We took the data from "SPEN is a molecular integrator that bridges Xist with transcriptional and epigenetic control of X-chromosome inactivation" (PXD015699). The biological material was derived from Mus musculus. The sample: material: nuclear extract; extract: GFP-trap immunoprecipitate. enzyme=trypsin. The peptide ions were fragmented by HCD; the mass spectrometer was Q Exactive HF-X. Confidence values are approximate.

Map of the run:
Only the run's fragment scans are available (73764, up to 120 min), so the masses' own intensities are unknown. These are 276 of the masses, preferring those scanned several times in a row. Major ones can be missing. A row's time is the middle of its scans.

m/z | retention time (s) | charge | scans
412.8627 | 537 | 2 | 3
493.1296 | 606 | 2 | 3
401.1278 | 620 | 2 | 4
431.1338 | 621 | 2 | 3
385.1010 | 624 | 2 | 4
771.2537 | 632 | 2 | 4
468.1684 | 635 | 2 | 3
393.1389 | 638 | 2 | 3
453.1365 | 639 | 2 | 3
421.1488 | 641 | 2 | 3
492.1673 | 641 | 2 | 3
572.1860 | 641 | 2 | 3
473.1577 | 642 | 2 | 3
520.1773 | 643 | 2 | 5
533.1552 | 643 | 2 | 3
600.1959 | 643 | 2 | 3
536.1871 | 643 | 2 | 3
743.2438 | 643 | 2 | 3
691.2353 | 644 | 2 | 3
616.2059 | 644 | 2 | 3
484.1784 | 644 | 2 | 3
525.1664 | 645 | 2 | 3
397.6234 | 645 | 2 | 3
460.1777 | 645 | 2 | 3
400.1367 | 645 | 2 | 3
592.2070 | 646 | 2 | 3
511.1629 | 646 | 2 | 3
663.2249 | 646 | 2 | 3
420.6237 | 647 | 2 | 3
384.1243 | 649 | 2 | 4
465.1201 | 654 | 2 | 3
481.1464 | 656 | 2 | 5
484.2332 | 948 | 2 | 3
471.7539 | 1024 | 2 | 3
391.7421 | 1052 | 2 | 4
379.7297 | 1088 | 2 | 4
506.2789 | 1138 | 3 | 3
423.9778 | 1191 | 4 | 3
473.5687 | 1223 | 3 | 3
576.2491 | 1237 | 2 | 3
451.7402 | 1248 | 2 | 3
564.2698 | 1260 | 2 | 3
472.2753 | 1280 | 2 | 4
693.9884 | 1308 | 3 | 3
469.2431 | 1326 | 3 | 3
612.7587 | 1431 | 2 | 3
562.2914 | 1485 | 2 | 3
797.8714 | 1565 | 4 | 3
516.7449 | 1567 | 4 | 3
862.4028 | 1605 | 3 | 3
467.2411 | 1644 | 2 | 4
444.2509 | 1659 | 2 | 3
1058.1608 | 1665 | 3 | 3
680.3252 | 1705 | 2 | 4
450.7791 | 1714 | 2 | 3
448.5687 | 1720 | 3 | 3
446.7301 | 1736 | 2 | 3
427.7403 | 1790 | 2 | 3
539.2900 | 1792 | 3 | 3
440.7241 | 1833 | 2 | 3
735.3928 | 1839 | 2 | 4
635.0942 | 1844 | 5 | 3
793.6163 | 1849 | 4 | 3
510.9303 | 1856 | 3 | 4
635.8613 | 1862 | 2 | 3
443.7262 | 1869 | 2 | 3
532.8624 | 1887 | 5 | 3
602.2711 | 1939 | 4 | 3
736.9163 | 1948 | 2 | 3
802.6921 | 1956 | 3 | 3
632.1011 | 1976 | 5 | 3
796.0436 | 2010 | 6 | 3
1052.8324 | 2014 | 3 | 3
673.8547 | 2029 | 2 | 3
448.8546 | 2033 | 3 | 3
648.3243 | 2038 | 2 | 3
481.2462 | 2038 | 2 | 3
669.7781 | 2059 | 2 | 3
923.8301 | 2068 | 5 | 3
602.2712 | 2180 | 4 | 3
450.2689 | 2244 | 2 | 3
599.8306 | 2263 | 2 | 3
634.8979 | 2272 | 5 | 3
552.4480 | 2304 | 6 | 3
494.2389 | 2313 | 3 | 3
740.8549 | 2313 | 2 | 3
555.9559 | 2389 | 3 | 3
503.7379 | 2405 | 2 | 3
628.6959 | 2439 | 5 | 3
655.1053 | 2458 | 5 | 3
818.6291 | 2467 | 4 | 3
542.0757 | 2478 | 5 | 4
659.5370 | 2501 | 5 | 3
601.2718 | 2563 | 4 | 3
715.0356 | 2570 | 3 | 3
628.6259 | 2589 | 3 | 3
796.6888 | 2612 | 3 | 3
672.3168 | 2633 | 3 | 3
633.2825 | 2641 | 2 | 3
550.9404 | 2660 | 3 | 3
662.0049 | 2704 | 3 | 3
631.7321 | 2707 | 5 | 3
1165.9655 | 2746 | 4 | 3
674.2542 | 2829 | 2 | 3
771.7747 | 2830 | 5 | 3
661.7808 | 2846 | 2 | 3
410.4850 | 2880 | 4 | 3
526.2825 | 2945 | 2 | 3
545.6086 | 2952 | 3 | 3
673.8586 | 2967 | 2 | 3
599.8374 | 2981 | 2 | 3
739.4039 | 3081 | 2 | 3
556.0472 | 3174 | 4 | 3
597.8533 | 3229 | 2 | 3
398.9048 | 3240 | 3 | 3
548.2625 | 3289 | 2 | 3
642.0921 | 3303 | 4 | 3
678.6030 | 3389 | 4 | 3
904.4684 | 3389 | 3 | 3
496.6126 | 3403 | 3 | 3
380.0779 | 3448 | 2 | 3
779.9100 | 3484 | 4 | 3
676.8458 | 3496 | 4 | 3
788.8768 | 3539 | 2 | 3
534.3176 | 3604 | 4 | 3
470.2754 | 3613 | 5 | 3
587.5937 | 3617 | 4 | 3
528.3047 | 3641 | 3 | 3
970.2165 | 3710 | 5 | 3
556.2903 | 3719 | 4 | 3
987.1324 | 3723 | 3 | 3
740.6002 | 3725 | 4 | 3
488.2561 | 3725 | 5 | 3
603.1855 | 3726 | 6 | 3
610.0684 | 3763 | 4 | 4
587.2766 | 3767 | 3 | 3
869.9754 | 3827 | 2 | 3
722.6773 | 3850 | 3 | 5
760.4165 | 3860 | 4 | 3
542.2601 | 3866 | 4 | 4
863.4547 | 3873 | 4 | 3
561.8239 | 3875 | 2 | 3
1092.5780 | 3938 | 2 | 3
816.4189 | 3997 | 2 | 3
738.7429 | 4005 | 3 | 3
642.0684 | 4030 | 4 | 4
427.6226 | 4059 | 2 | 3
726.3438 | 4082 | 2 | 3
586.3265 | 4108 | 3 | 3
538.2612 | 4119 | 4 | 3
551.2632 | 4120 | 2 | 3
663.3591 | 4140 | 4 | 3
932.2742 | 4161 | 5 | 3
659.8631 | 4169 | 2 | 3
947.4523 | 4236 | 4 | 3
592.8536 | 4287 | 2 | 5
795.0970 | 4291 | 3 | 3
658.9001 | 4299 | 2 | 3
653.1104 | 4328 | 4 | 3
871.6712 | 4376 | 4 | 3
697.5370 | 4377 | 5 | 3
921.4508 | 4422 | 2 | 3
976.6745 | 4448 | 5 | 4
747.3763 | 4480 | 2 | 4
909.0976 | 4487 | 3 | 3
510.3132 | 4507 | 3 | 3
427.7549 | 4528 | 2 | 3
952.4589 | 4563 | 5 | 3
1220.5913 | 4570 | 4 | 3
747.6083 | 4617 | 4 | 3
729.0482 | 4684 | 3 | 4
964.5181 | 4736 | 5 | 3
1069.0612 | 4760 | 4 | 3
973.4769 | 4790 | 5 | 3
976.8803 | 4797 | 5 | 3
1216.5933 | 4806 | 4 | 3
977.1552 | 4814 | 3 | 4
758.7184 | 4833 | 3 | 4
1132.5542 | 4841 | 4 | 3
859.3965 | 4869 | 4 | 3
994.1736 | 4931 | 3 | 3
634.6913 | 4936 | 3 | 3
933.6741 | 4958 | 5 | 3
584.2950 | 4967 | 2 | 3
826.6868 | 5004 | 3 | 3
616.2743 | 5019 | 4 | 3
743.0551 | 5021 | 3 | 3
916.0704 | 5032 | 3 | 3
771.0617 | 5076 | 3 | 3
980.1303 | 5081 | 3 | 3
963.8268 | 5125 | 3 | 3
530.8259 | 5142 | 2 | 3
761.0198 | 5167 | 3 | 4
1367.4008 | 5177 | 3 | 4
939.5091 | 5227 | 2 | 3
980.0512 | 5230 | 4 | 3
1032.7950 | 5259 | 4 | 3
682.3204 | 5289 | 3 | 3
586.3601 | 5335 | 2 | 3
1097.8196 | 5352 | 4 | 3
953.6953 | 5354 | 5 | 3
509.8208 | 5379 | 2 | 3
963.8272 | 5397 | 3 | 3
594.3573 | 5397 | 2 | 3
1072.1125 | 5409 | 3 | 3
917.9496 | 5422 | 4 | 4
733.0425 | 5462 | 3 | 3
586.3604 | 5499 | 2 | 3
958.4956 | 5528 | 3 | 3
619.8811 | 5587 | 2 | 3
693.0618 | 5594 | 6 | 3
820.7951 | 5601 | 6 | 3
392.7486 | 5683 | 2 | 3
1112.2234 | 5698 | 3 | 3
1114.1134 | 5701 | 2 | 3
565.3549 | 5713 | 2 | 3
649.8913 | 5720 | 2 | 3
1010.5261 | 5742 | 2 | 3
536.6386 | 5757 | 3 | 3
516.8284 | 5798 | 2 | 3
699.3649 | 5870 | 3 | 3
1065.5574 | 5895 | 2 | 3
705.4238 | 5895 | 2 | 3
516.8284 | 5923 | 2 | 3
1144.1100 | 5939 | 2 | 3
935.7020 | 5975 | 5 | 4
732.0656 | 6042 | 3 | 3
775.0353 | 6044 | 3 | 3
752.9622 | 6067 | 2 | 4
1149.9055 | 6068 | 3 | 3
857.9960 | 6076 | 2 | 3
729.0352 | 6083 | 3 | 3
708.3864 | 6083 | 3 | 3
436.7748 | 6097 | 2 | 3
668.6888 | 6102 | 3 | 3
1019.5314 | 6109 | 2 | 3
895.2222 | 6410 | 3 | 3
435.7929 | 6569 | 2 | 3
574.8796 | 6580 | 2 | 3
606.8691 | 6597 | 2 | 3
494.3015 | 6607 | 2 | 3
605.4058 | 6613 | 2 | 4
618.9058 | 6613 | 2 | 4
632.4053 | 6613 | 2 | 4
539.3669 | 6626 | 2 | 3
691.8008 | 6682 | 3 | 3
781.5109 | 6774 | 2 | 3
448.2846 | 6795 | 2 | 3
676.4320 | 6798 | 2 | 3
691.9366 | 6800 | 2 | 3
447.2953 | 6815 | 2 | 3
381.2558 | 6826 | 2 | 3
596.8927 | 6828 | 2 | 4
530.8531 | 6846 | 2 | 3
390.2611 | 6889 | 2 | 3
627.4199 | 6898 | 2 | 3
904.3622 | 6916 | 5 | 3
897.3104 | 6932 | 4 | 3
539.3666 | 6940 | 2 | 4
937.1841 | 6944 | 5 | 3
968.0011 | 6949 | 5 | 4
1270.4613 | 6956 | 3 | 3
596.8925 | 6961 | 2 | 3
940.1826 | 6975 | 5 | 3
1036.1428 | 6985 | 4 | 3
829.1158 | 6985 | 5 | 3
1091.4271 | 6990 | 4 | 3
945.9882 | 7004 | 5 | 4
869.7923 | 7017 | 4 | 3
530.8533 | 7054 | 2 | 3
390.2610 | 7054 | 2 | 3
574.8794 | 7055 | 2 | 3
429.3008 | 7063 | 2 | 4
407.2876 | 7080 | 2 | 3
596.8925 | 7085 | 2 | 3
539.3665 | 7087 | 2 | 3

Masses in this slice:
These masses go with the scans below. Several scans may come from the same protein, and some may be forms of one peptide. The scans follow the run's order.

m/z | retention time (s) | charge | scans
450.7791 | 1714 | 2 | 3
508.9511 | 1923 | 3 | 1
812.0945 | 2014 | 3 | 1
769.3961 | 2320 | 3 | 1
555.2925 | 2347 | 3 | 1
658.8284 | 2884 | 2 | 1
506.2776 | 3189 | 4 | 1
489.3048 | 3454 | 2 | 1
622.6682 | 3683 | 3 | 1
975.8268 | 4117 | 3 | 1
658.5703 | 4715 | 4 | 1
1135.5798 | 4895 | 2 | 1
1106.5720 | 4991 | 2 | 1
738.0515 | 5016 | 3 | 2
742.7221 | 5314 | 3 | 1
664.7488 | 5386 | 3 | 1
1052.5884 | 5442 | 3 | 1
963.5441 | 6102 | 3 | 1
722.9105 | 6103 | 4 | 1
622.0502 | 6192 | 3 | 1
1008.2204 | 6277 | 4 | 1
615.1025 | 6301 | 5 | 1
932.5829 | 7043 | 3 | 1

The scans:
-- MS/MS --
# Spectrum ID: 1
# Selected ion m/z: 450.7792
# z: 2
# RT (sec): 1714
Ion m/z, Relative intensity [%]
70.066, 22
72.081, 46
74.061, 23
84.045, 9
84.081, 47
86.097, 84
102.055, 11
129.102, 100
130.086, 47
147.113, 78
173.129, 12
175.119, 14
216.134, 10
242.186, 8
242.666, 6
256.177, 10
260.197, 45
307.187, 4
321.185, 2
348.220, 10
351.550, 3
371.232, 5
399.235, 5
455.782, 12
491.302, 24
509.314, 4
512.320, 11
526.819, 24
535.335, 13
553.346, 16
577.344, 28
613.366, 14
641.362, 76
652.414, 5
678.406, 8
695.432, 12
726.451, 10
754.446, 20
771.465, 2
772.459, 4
Fragment ions: 147.113 [y1], 260.197 [y2], 772.459 [y7], 242.186 [b2], 371.232 [b3], 641.362 [b6], 321.185 [b6(2+)], 754.446 [b7], 129.102 [y1-H2O], 130.086 [y1-NH3], 613.366 [a6], 726.451 [a7], 84.045 [imm(E-H2O)], 84.081 [imm(K-NH3)], 86.097 [imm(L/I)], 102.055 [imm(E)]
Proposed peptide: KLEAQAIK (confidence 80%); LREIELK (confidence 5%)
More than one peptide fits the precursor and some of the fragments.

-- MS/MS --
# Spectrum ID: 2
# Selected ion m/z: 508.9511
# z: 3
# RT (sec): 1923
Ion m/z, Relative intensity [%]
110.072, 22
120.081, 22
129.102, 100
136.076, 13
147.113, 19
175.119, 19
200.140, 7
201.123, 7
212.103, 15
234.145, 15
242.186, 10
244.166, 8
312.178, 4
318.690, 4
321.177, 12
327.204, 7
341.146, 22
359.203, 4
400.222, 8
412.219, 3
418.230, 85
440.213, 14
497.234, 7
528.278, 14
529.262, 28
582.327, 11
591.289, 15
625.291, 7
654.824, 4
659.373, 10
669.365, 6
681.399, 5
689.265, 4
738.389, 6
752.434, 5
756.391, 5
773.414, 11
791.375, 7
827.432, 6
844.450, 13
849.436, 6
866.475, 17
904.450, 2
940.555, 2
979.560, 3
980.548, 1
Fragment ions: 147.113 [y1], 234.145 [y2], 321.177 [y3], 418.230 [y4], 659.373 [y6], 773.414 [y7], 844.450 [y8], 242.186 [b2], 582.327 [b5], 681.399 [b6], 752.434 [b7], 866.475 [b8], 979.560 [b9], 129.102 [y1-H2O], 400.222 [y4-H2O], 528.278 [y5-H2O], 529.262 [y5-NH3], 756.391 [y7-NH3], 827.432 [y8-NH3], 849.436 [b8-NH3], 212.103 [internal-PN], 341.146 [internal-PNE], 440.213 [internal-PNEV], 625.291 [internal-PNEVAN]
Proposed peptide: LKPNEVANIQPSSK (confidence 99%)

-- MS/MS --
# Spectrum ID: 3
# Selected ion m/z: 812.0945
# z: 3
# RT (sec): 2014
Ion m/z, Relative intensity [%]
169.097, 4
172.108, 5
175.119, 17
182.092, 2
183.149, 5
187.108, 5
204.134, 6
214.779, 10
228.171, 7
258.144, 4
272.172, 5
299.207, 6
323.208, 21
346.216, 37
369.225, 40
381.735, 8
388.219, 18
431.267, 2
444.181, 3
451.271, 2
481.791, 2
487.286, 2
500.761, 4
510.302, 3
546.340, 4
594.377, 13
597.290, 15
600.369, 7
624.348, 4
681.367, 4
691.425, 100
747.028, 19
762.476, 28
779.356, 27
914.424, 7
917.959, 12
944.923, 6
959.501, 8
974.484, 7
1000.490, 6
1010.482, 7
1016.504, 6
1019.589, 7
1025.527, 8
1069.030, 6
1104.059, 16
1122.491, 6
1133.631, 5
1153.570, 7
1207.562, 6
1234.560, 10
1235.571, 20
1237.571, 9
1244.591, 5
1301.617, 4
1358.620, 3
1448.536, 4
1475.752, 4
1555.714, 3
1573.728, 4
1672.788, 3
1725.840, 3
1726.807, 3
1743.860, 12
Fragment ions: 175.119 [y1], 272.172 [y2], 369.225 [y3], 594.377 [y5], 691.425 [y6], 346.216 [y6(2+)], 762.476 [y7], 381.735 [y7(2+)], 431.267 [y8(2+)], 481.791 [y9(2+)], 1019.589 [y10], 510.302 [y10(2+)], 1133.631 [y12], 624.348 [y14(2+)], 681.367 [y16(2+)], 1475.752 [y18], 917.959 [y21(2+)], 974.484 [y22(2+)], 1104.059 [y25(2+)], 1153.570 [y26(2+)], 228.171 [b2], 299.207 [b3], 487.286 [b5], 600.369 [b6], 959.501 [b9], 1244.591 [b14], 1301.617 [b15], 1573.728 [b19], 1672.788 [b20], 1743.860 [b21], 1016.504 [y23-NH3(2+)], 1555.714 [b19-H2O], 1725.840 [b21-H2O], 1726.807 [b21-NH3], 169.097 [internal-AP], 258.144 [internal-VAS], 323.208 [internal-PPK]
Proposed peptide: KVASTLTEEGGGGGGGGGTVAPPKPPR (confidence 99%)

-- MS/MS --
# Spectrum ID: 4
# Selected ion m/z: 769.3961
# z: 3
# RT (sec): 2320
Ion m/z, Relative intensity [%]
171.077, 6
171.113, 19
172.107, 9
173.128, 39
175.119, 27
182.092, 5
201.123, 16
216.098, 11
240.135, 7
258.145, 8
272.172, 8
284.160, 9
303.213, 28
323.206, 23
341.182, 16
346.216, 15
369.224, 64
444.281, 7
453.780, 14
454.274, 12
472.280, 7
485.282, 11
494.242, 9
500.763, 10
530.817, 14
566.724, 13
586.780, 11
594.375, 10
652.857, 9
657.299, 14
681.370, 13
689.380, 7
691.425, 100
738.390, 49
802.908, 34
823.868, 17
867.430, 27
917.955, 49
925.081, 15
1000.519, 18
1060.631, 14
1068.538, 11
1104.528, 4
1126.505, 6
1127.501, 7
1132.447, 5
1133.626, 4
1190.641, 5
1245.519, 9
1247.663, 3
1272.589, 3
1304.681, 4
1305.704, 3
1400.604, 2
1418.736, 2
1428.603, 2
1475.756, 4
Against scan 3, the neutral mass is about 128.10 Da lighter. The peaks in common include scan 3's y2, y3, y5, y6, y6(2+), y16(2+), y18 and y21(2+). Moved by the same mass: that scan's b3 to 171.113 (b2 here), b6 to 472.280 (b5 here).
Fragment ions: 175.119 [y1], 272.172 [y2], 369.224 [y3], 594.375 [y5], 691.425 [y6], 346.216 [y6(2+)], 652.857 [y15(2+)], 681.370 [y16(2+)], 1418.736 [y17], 1475.756 [y18], 738.390 [y18(2+)], 802.908 [y19(2+)], 867.430 [y20(2+)], 917.955 [y21(2+)], 1068.538 [y24(2+)], 171.113 [b2], 258.145 [b3], 472.280 [b5], 240.135 [b3-H2O], 341.182 [b4-H2O], 444.281 [a5], 173.128 [internal-TV-CO], 201.123 [internal-TV], 216.098 [internal-GGT], 323.206 [internal-PPK]
Proposed peptide: VASTLTEEGGGGGGGGGTVAPPKPPR (confidence 99%)

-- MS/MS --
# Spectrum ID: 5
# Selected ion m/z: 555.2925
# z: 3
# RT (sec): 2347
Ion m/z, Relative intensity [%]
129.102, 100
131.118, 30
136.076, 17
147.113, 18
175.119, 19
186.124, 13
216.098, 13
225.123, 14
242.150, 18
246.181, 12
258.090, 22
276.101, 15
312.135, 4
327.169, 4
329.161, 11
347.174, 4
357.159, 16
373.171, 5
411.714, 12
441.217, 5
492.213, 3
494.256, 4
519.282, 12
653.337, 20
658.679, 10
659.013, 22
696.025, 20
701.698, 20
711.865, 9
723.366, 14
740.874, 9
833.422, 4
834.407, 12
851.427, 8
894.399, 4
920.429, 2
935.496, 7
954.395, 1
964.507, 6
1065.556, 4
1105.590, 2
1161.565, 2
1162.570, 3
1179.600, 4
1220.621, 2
Fragment ions: 147.113 [y1], 519.282 [y4], 723.366 [y6], 851.427 [y7], 964.507 [y8], 1065.556 [y9], 1179.600 [y10], 711.865 [y13(2+)], 242.150 [b2], 129.102 [y1-H2O], 373.171 [y3-H2O], 833.422 [y7-H2O], 834.407 [y7-NH3], 1162.570 [y10-NH3], 225.123 [b2-NH3]
Proposed peptide: LQSGVNTLQGFKEDK (confidence 99%)

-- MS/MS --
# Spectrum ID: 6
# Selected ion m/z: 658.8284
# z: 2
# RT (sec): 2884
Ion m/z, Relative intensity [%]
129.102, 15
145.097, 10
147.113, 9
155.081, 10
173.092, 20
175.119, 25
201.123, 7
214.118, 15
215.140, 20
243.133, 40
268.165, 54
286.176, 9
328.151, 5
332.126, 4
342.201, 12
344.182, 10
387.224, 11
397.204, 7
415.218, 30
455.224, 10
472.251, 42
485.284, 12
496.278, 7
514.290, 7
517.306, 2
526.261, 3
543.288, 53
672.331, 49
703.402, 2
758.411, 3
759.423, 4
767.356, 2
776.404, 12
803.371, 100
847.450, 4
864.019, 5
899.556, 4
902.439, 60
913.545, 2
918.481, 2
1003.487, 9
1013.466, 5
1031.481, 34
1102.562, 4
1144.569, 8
Fragment ions: 175.119 [y1], 472.251 [y4], 543.288 [y5], 672.331 [y6], 803.371 [y7], 902.439 [y8], 1031.481 [y9], 1144.569 [y10], 173.092 [b2], 286.176 [b3], 415.218 [b4], 514.290 [b5], 455.224 [y4-NH3], 526.261 [y5-NH3], 1013.466 [y9-H2O], 155.081 [b2-H2O], 268.165 [b3-H2O], 397.204 [b4-H2O], 496.278 [b5-H2O], 145.097 [a2], 387.224 [a4], 215.140 [internal-TL], 243.133 [internal-LE], 332.126 [internal-MEA], 342.201 [internal-LEV], 344.182 [internal-TLE]
Proposed peptide: ATLEVMEAPAER (confidence 99%)

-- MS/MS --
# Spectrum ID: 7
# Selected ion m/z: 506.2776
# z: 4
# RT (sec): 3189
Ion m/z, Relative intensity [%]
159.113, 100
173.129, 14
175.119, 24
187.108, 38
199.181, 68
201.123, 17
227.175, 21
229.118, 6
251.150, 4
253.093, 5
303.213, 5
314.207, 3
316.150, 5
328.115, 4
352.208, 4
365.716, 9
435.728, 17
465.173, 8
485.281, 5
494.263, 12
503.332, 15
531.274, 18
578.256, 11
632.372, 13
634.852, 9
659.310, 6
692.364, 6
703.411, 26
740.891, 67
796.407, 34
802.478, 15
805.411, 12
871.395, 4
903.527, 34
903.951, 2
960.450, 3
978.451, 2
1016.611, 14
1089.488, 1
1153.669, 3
Fragment ions: 175.119 [y1], 303.213 [y2], 503.332 [y4], 632.372 [y5], 703.411 [y6], 352.208 [y6(2+)], 802.478 [y7], 903.527 [y8], 1016.611 [y9], 1153.669 [y10], 634.852 [y11(2+)], 692.364 [y12(2+)], 740.891 [y13(2+)], 494.263 [y13(3+)], 805.411 [y14(2+)], 227.175 [b2], 314.207 [b3], 796.407 [y14-H2O(2+)], 199.181 [a2], 159.113 [internal-SV-CO], 173.129 [internal-LS-CO], 187.108 [internal-SV], 201.123 [internal-LS], 229.118 [internal-VE], 251.150 [internal-HL], 253.093 [internal-DH], 316.150 [internal-SVE], 328.115 [internal-PDD], 465.173 [internal-PDDH], 578.256 [internal-PDDHL]
Proposed peptide: LLSVEPDDHLTVAESLKR (confidence 99%)

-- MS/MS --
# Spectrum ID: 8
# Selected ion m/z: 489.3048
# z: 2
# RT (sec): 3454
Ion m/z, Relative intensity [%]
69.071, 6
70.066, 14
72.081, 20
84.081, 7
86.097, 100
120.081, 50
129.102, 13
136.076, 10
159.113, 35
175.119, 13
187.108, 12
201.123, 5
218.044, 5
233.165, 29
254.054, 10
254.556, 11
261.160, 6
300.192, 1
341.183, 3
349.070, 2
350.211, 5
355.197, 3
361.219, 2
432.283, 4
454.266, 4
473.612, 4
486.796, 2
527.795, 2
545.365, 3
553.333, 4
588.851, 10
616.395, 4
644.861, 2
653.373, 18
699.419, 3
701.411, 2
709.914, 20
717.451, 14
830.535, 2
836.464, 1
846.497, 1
Fragment ions: 432.283 [y4], 545.365 [y5], 616.395 [y6], 717.451 [y7], 830.535 [y8], 261.160 [b2], 129.102 [y1-H2O], 300.192 [y6-NH3(2+)], 233.165 [a2], 159.113 [internal-SV-CO], 187.108 [internal-SV], 201.123 [internal-IS], 72.081 [imm(V)], 84.081 [imm(K-NH3)], 86.097 [imm(L/I)], 120.081 [imm(F)]
Proposed peptide: FLTAISVVK (confidence 99%)

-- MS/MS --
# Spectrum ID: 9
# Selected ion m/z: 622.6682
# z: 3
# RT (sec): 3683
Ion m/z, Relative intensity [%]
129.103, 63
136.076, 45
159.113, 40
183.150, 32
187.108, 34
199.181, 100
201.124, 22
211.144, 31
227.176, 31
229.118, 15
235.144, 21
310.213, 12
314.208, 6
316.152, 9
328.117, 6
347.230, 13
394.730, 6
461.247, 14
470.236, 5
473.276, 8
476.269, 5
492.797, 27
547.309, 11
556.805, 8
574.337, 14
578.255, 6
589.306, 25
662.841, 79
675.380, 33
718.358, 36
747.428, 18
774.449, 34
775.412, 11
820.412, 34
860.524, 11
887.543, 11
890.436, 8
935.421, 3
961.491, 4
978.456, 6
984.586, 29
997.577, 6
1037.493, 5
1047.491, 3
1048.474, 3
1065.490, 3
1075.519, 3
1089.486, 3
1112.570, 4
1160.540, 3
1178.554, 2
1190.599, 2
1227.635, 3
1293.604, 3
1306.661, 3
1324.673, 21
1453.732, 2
Compared with scan 7, this peptide measures about 156.10 Da lighter. Shared peaks include scan 7's b2 and b3. Moved by the same mass: scan 7's y4 to 347.230 (y3 here), y5 to 476.269 (y4 here), y6 to 547.309 (y5 here), y8 to 747.428 (y7 here), y9 to 860.524 (y8 here).
Fragment ions: 347.230 [y3], 476.269 [y4], 547.309 [y5], 747.428 [y7], 860.524 [y8], 997.577 [y9], 556.805 [y10(2+)], 1227.635 [y11], 1324.673 [y12], 662.841 [y12(2+)], 1453.732 [y13], 820.412 [y15(2+)], 227.176 [b2], 314.208 [b3], 129.103 [y1-H2O], 1306.661 [y12-H2O], 718.358 [y13-H2O(2+)], 199.181 [a2], 316.152 [internal-SVE], 328.117 [internal-PDD], 578.255 [internal-PDDHL]
Proposed peptide: LLSVEPDDHLTVAESLK (confidence 99%)

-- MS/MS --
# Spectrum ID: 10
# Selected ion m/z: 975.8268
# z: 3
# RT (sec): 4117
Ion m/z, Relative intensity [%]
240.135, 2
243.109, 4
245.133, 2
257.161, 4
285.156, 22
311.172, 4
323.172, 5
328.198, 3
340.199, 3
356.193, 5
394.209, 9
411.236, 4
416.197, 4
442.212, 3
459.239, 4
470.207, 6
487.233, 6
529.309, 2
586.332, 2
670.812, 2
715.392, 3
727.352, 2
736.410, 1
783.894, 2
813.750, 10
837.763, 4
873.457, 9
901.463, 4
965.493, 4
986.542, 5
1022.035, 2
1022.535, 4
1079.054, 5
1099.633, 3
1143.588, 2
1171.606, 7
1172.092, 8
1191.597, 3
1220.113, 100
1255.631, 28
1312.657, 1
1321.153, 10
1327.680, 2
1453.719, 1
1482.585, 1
Fragment ions: 529.309 [y5], 715.392 [y6], 873.457 [y8], 986.542 [y9], 1099.633 [y10], 736.410 [y13(2+)], 901.463 [y16(2+)], 965.493 [y17(2+)], 1022.035 [y18(2+)], 1079.054 [y19(2+)], 1171.606 [y21(2+)], 1220.113 [y22(2+)], 1255.631 [y23(2+)], 1321.153 [y24(2+)], 285.156 [b3], 416.197 [b4], 487.233 [b5], 328.198 [y3-NH3], 1312.657 [y24-NH3(2+)], 470.207 [b5-NH3], 257.161 [a3], 459.239 [a5], 243.109 [internal-QN], 245.133 [internal-LM], 356.193 [internal-QNL], 1022.535 [y18(2+)+i]
Proposed peptide: GNLMAPGQNLQNSERSEILGTWSPAVR (confidence 99%)

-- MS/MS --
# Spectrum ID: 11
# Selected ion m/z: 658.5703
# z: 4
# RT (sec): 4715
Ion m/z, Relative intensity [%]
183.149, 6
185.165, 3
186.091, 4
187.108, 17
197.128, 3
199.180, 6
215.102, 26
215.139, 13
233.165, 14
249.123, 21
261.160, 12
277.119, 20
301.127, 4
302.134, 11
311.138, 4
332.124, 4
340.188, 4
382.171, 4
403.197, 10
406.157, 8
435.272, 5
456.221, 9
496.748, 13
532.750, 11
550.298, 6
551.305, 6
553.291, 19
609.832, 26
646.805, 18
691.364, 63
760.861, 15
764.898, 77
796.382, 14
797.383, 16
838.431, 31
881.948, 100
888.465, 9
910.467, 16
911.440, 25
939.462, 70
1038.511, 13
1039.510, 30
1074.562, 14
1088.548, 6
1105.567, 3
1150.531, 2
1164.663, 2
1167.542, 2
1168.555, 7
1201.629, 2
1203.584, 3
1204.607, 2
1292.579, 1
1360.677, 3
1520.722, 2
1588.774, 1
Fragment ions: 911.440 [y7], 456.221 [y7(2+)], 301.127 [b2], 532.750 [b8(2+)], 1292.579 [b10], 646.805 [b10(2+)], 1520.722 [b12], 760.861 [b12(2+)], 796.382 [y6-H2O], 1168.555 [b19-H2O(2+)]
Proposed peptide: YHQHLQEQLDLDLSPLEYMMK (confidence 90%)

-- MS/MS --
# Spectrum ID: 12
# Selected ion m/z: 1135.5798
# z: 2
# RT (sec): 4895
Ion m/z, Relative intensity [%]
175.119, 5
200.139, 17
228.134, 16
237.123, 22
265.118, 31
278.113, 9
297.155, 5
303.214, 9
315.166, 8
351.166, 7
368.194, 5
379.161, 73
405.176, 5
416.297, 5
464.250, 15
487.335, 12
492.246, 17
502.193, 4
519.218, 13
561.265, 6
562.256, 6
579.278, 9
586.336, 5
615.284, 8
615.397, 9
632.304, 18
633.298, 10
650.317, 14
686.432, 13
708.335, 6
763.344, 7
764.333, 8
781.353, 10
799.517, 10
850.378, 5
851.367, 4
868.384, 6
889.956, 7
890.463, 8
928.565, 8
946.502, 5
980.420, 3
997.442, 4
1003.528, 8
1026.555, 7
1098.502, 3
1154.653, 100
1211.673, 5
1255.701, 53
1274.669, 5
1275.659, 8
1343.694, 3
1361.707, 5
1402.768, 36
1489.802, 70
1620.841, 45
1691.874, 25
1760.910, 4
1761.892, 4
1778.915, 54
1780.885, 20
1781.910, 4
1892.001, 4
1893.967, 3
Fragment ions: 303.214 [y2], 416.297 [y3], 487.335 [y4], 615.397 [y5], 686.432 [y6], 799.517 [y7], 928.565 [y8], 1154.653 [y10], 1255.701 [y11], 1402.768 [y12], 1489.802 [y13], 1620.841 [y14], 1691.874 [y15], 1778.915 [y16], 889.956 [y16(2+)], 1892.001 [y17], 946.502 [y17(2+)], 1003.528 [y18(2+)], 265.118 [b2], 379.161 [b3], 492.246 [b4], 579.278 [b5], 650.317 [b6], 781.353 [b7], 868.384 [b8], 1760.910 [y16-H2O], 1761.892 [y16-NH3], 561.265 [b5-H2O], 562.256 [b5-NH3], 632.304 [b6-H2O], 763.344 [b7-H2O], 764.333 [b7-NH3], 850.378 [b8-H2O], 851.367 [b8-NH3], 997.442 [b9-H2O], 1098.502 [b10-H2O], 237.123 [a2], 351.166 [a3], 464.250 [a4], 200.139 [internal-NI-CO], 228.134 [internal-NI], 278.113 [internal-YN], 297.155 [internal-NIS-H2O], 315.166 [internal-NIS], 890.463 [y16(2+)+i]
Proposed peptide: TYNISAMSFTPEELAQALRK (confidence 99%)

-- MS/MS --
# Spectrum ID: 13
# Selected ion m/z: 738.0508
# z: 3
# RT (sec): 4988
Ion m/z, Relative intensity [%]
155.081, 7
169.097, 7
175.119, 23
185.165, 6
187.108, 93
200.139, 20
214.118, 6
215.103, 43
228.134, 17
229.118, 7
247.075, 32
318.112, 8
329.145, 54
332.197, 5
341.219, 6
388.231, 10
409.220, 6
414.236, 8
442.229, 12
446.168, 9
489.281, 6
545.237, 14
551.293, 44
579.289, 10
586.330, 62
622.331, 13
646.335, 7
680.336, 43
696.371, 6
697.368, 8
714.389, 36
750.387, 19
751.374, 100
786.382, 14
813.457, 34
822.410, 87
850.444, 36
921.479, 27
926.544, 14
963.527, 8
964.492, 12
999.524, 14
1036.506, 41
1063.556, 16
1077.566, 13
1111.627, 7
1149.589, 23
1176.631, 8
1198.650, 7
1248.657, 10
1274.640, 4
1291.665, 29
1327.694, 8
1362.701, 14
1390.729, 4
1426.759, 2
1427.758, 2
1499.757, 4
Fragment ions: 175.119 [y1], 388.231 [y3], 551.293 [y4], 680.336 [y5], 751.374 [y6], 822.410 [y7], 921.479 [y8], 1036.506 [y9], 1149.589 [y10], 1248.657 [y11], 1362.701 [y12], 1499.757 [y13], 750.387 [y13(2+)], 999.524 [y18(2+)], 215.103 [b2], 329.145 [b3], 442.229 [b4], 850.444 [b8], 964.492 [b9], 1063.556 [b10], 1176.631 [b11], 1291.665 [b12], 646.335 [b12(2+)], 1390.729 [b13], 1274.640 [b12-NH3], 187.108 [a2], 414.236 [a4], 200.139 [internal-NI-CO], 214.118 [internal-VN], 228.134 [internal-NI], 229.118 [internal-LD], 409.220 [internal-TGLH]
Proposed peptide: DVNITGLHNVLDVAAEYNVR (confidence 99%)

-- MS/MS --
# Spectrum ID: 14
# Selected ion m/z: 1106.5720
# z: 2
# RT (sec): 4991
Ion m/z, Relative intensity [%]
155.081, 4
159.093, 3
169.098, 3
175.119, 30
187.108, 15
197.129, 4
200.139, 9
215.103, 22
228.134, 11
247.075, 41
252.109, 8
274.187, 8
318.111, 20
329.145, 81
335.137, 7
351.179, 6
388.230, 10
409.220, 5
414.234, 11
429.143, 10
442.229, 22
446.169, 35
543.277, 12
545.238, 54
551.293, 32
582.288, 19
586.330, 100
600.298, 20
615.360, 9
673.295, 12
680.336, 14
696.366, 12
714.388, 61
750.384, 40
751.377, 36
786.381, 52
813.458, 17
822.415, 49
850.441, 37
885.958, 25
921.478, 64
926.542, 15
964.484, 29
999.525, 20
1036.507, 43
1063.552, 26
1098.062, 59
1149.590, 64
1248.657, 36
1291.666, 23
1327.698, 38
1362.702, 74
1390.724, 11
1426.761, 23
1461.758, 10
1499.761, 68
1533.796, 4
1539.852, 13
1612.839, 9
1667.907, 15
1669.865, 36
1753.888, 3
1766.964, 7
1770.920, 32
The same neutral mass as scan 13, at another charge and at about the same time. Shared peaks include scan 13's y8, y9, y10, y11, y12, y13, y13(2+) and y18(2+).
Fragment ions: 175.119 [y1], 274.187 [y2], 388.230 [y3], 551.293 [y4], 680.336 [y5], 751.377 [y6], 822.415 [y7], 921.478 [y8], 1036.507 [y9], 1149.590 [y10], 1248.657 [y11], 1362.702 [y12], 1499.761 [y13], 750.384 [y13(2+)], 1612.839 [y14], 1669.865 [y15], 1770.920 [y16], 885.958 [y16(2+)], 999.525 [y18(2+)], 215.103 [b2], 329.145 [b3], 442.229 [b4], 543.277 [b5], 600.298 [b6], 850.441 [b8], 964.484 [b9], 1063.552 [b10], 1291.666 [b12], 1390.724 [b13], 1461.758 [b14], 1753.888 [y16-NH3], 582.288 [b6-H2O], 187.108 [a2], 414.234 [a4], 1098.062 [precursor-NH3(2+)], 200.139 [internal-NI-CO], 228.134 [internal-NI], 252.109 [internal-HN], 351.179 [internal-HNV], 409.220 [internal-TGLH]
Proposed peptide: DVNITGLHNVLDVAAEYNVR (confidence 99%)

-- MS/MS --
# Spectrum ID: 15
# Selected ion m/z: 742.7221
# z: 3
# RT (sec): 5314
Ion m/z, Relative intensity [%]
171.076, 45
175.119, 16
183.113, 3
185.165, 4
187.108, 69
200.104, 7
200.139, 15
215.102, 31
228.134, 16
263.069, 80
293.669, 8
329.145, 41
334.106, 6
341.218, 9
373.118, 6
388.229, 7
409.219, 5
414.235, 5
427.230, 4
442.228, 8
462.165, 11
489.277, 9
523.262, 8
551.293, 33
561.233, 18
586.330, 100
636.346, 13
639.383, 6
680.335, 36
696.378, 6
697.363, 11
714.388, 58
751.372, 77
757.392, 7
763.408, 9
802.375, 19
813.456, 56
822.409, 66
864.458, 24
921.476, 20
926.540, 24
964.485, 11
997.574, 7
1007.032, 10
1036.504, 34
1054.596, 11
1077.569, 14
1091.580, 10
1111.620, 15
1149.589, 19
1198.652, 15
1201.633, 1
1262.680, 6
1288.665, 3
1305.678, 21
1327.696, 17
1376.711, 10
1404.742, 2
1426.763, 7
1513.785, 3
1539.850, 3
Fragment ions: none made
Proposed peptide: not identified

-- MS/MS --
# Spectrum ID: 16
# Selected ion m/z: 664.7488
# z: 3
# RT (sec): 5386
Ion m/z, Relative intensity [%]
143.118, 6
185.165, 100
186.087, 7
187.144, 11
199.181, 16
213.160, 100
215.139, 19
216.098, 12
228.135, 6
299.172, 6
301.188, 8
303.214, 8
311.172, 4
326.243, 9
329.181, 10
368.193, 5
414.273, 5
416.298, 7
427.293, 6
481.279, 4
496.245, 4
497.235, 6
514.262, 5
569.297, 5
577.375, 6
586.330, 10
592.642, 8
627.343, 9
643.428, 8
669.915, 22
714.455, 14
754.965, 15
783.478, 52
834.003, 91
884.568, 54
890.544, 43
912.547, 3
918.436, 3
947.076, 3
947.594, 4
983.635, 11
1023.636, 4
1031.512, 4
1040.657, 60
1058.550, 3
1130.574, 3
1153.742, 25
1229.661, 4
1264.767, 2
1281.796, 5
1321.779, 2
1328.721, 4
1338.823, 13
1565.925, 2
Fragment ions: 303.214 [y2], 416.298 [y3], 643.428 [y5], 414.273 [y7(2+)], 884.568 [y8], 983.635 [y9], 1040.657 [y10], 1153.742 [y11], 577.375 [y11(2+)], 1281.796 [y12], 1338.823 [y13], 669.915 [y13(2+)], 754.965 [y15(2+)], 783.478 [y16(2+)], 834.003 [y17(2+)], 890.544 [y18(2+)], 213.160 [b2], 326.243 [b3], 427.293 [b4], 1023.636 [y10-NH3], 1264.767 [y12-NH3], 185.165 [a2], 186.087 [internal-GQ], 187.144 [internal-IT-CO], 215.139 [internal-IT], 216.098 [internal-TGG], 228.135 [internal-NL], 299.172 [internal-LGQ], 329.181 [internal-ITGG]
Proposed peptide: VLITGGLGQLGVGLANLLRK (confidence 99%)

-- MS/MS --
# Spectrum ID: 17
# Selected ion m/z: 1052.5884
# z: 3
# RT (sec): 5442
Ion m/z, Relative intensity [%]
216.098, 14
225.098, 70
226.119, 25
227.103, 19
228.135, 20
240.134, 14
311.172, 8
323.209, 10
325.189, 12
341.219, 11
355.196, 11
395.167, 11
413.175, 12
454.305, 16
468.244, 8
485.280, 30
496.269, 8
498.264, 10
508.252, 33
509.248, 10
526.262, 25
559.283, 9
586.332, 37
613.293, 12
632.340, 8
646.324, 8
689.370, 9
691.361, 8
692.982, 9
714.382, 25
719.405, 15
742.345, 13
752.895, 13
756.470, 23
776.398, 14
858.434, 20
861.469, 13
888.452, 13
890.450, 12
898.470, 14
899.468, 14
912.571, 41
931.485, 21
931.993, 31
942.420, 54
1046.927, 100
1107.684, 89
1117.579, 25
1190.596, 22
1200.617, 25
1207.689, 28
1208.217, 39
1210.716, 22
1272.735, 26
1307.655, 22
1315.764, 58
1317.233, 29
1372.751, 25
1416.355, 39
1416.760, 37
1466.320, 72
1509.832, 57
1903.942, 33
Fragment ions: 756.470 [y7], 912.571 [y9], 1210.716 [y12], 1107.684 [y22(2+)], 1315.764 [y26(2+)], 1466.320 [y29(2+)], 1509.832 [y30(2+)], 225.098 [b2], 413.175 [b4], 526.262 [b5], 613.293 [b6], 742.345 [b7], 942.420 [b9], 752.895 [b14(2+)], 888.452 [b17(2+)], 395.167 [b4-H2O], 508.252 [b5-H2O], 498.264 [a5], 1046.927 [precursor-NH3(3+)], 216.098 [internal-TGG], 227.103 [internal-EP], 228.135 [internal-NL], 341.219 [internal-NLL]
Proposed peptide: HSTSISEAEPPRVLITGGLGQLGVGLANLLR (confidence 90%)

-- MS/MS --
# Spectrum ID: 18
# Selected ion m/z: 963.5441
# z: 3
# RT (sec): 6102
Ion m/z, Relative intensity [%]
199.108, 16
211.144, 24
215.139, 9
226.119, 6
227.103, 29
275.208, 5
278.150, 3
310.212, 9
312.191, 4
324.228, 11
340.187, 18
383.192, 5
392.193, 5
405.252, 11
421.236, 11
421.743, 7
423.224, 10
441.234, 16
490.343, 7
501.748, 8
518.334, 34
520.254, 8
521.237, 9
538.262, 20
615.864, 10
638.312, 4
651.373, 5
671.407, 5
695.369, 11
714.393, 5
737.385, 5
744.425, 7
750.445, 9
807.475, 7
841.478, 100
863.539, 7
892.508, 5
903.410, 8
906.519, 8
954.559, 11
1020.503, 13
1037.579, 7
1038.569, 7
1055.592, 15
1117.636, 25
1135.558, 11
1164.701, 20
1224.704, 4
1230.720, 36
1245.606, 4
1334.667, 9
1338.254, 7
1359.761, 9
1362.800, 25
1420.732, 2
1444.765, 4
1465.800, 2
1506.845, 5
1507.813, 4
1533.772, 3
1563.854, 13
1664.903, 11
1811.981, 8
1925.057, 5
Fragment ions: 275.208 [y2], 807.475 [y6], 1230.720 [y10], 615.864 [y10(2+)], 1359.761 [y11], 1506.845 [y12], 1563.854 [y13], 1664.903 [y14], 1811.981 [y15], 1925.057 [y16], 1117.636 [y19(2+)], 215.139 [b2], 312.191 [b3], 441.234 [b4], 423.224 [b4-H2O], 310.212 [internal-PLV], 340.187 [internal-PEL], 405.252 [internal-YIK], 651.373 [internal-PELTPL]
Proposed peptide: LTPELTPLVLFTGFEPVQVQQYIKK (confidence 99%)

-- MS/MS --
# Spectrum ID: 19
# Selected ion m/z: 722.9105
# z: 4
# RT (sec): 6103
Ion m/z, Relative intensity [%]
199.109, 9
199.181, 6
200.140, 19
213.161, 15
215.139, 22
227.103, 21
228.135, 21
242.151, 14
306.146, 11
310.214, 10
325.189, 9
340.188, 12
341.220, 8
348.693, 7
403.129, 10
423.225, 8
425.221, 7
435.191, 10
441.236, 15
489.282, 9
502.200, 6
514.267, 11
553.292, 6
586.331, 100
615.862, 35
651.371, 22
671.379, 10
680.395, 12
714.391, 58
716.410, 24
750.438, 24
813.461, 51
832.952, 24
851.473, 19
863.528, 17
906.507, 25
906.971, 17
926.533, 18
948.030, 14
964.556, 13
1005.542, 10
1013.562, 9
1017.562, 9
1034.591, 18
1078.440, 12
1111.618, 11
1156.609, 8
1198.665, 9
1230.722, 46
Same neutral mass as scan 18, in a different charge state and at about the same time. The peaks in common include scan 18's b2, b4, y10 and y10(2+).
Fragment ions: 1034.591 [y8], 1230.722 [y10], 615.862 [y10(2+)], 680.395 [y11(2+)], 832.952 [y14(2+)], 215.139 [b2], 441.236 [b4], 964.556 [b9], 1017.562 [y8-NH3], 671.379 [y11-H2O(2+)], 423.225 [b4-H2O], 306.146 [internal-FTG], 310.214 [internal-PLV], 325.189 [internal-PVQ], 340.188 [internal-PEL], 651.371 [internal-PELTPL]
Proposed peptide: LTPELTPLVLFTGFEPVQVQQYIKK (confidence 90%)

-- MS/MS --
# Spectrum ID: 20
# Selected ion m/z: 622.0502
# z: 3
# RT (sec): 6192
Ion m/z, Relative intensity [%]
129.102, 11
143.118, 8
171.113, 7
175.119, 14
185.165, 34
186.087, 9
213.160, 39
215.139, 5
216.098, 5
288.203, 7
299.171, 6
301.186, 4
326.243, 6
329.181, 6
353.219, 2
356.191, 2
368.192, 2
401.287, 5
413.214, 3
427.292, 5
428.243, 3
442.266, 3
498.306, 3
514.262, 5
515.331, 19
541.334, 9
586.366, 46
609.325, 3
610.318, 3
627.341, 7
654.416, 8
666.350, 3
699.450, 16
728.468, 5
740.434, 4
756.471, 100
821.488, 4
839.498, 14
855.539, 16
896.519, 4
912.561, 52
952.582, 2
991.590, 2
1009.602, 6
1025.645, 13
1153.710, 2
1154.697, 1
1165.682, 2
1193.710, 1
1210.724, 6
Compared with scan 16, the neutral mass is about 128.10 Da lighter. The peaks in common include scan 16's b2, b3 and b4. Moved by the same mass: scan 16's y2 to 175.119 (y1 here), y3 to 288.203 (y2 here), y5 to 515.331 (y4 here), y8 to 756.471 (y7 here), y9 to 855.539 (y8 here).
Fragment ions: 175.119 [y1], 288.203 [y2], 401.287 [y3], 515.331 [y4], 586.366 [y5], 699.450 [y6], 756.471 [y7], 855.539 [y8], 912.561 [y9], 1025.645 [y10], 1153.710 [y11], 1210.724 [y12], 213.160 [b2], 326.243 [b3], 427.292 [b4], 541.334 [b6], 654.416 [b7], 839.498 [b9], 952.582 [b10], 1009.602 [b11], 1165.682 [b13], 498.306 [y4-NH3], 821.488 [b9-H2O], 991.590 [b11-H2O], 185.165 [a2], 143.118 [internal-GL-CO], 171.113 [internal-GL], 186.087 [internal-GQ], 215.139 [internal-IT], 216.098 [internal-TGG], 299.171 [internal-LGQ], 329.181 [internal-ITGG], 356.191 [internal-GLGQ]
Proposed peptide: VLITGGLGQLGVGLANLLR (confidence 99%)

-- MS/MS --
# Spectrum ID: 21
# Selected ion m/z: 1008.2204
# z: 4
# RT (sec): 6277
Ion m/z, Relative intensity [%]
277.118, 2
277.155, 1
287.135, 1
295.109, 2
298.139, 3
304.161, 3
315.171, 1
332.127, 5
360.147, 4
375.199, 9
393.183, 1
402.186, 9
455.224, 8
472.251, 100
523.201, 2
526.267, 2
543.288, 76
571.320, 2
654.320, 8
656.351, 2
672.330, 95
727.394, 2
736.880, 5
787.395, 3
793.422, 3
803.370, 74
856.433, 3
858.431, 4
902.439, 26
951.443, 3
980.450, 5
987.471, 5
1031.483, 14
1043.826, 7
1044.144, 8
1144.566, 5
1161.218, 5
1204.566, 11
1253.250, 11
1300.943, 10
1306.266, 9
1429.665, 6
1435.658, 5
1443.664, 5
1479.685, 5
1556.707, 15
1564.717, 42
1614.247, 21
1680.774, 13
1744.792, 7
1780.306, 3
Fragment ions: none made
Proposed peptide: no peptide assigned

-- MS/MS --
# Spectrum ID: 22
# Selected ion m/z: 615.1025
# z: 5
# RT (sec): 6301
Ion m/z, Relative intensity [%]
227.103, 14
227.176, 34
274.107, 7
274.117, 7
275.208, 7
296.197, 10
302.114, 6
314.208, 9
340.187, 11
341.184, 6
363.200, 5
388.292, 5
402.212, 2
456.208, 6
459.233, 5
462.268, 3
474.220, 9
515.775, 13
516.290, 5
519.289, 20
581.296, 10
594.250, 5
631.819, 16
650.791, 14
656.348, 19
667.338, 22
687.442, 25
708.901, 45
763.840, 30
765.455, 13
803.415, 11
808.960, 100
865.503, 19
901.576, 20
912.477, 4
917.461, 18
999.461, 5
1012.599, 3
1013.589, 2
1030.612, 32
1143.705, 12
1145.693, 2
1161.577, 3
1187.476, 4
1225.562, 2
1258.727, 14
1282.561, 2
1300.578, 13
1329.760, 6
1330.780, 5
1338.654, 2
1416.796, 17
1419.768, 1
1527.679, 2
Fragment ions: 363.200 [y3], 462.268 [y4], 519.289 [y5], 656.348 [y6], 803.415 [y7], 402.212 [y7(2+)], 917.461 [y8], 459.233 [y8(2+)], 515.775 [y9(2+)], 1161.577 [y10], 581.296 [y10(2+)], 631.819 [y11(2+)], 667.338 [y12(2+)], 302.114 [b2], 594.250 [b9(2+)], 1300.578 [b10], 650.791 [b10(2+)], 763.840 [b12(2+)], 1282.561 [b10-H2O], 274.117 [a2], 340.187 [internal-LPE]
Proposed peptide: DWGWKHDFDLPELVATMLNFHGVSTR (confidence 99%)
Apparently also in the isolation window: ILSISADIETIGEILKK [z=3] - 227.176 [b2], 275.208 [y2], 314.208 [b3], 388.292 [y3], 687.442 [y6], 901.576 [y8], 1030.612 [y9], 1143.705 [y10], 1258.727 [y11], 1329.760 [y12], 1416.796 [y13]

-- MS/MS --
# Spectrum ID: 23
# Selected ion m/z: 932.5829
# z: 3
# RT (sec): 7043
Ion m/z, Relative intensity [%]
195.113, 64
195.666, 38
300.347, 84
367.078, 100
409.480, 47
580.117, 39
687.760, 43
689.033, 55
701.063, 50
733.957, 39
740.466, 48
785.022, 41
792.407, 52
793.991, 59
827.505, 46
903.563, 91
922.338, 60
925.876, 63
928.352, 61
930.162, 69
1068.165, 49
Fragment ions: none made
Proposed peptide: no confident match

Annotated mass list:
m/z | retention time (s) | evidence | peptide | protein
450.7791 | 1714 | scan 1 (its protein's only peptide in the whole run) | KLEAQAIK (uncertain) | Synm, if the peptide is right (rests on one peptide)
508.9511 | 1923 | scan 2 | LKPNEVANIQPSSK | Paxip1
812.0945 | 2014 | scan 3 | KVASTLTEEGGGGGGGGGTVAPPKPPR | Zfp384
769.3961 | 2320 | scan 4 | VASTLTEEGGGGGGGGGTVAPPKPPR | Zfp384
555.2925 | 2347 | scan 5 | LQSGVNTLQGFKEDK | Brd7
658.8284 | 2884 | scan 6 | ATLEVMEAPAER | Tdh
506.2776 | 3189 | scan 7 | LLSVEPDDHLTVAESLKR | Rcbtb2
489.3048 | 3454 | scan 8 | FLTAISVVK | Paxip1
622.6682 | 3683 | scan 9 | LLSVEPDDHLTVAESLK | Rcbtb2
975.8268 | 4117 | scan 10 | GNLMAPGQNLQNSERSEILGTWSPAVR | Paxip1
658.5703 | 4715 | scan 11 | YHQHLQEQLDLDLSPLEYMMK | Abcf2
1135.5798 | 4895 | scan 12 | TYNISAMSFTPEELAQALRK | Tdh
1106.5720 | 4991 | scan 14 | DVNITGLHNVLDVAAEYNVR | Tdh
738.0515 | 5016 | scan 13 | DVNITGLHNVLDVAAEYNVR | Tdh
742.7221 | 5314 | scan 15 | unassigned | -
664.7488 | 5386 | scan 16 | VLITGGLGQLGVGLANLLRK | Tdh
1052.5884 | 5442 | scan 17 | HSTSISEAEPPRVLITGGLGQLGVGLANLLR | Tdh
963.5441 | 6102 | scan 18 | LTPELTPLVLFTGFEPVQVQQYIKK | Paxip1
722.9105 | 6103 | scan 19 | LTPELTPLVLFTGFEPVQVQQYIKK | Paxip1
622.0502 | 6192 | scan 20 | VLITGGLGQLGVGLANLLR | Tdh
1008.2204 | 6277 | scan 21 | unassigned | -
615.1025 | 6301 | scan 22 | DWGWKHDFDLPELVATMLNFHGVSTR | Tdh
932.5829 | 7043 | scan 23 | unassigned | -

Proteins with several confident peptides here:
- Scans 2, 8, 10, 18 and 19: 4 peptides of PAX-interacting protein 1 (Paxip1, Q6NZQ4). These scans cover residues 305-331, 821-834, 848-872 and 901-909 of its 1056 residues.
- Scans 3 and 4: 2 peptides of Zinc finger protein 384 (Zfp384, Q3U1E7). These scans cover residues 276-302 of its 667 residues.
- Scans 6, 12, 13, 14, 16, 17, 20 and 22: 7 peptides of L-threonine 3-dehydrogenase, mitochondrial (Tdh, Q8K3F7). These scans cover residues 46-77, 145-164, 274-285, 290-309 and 343-368 of its 373 residues.
- Scans 7 and 9: 2 peptides of RCC1 and BTB domain-containing protein 2 (Rcbtb2, Q99LJ7). These scans cover residues 369-386 of its 551 residues.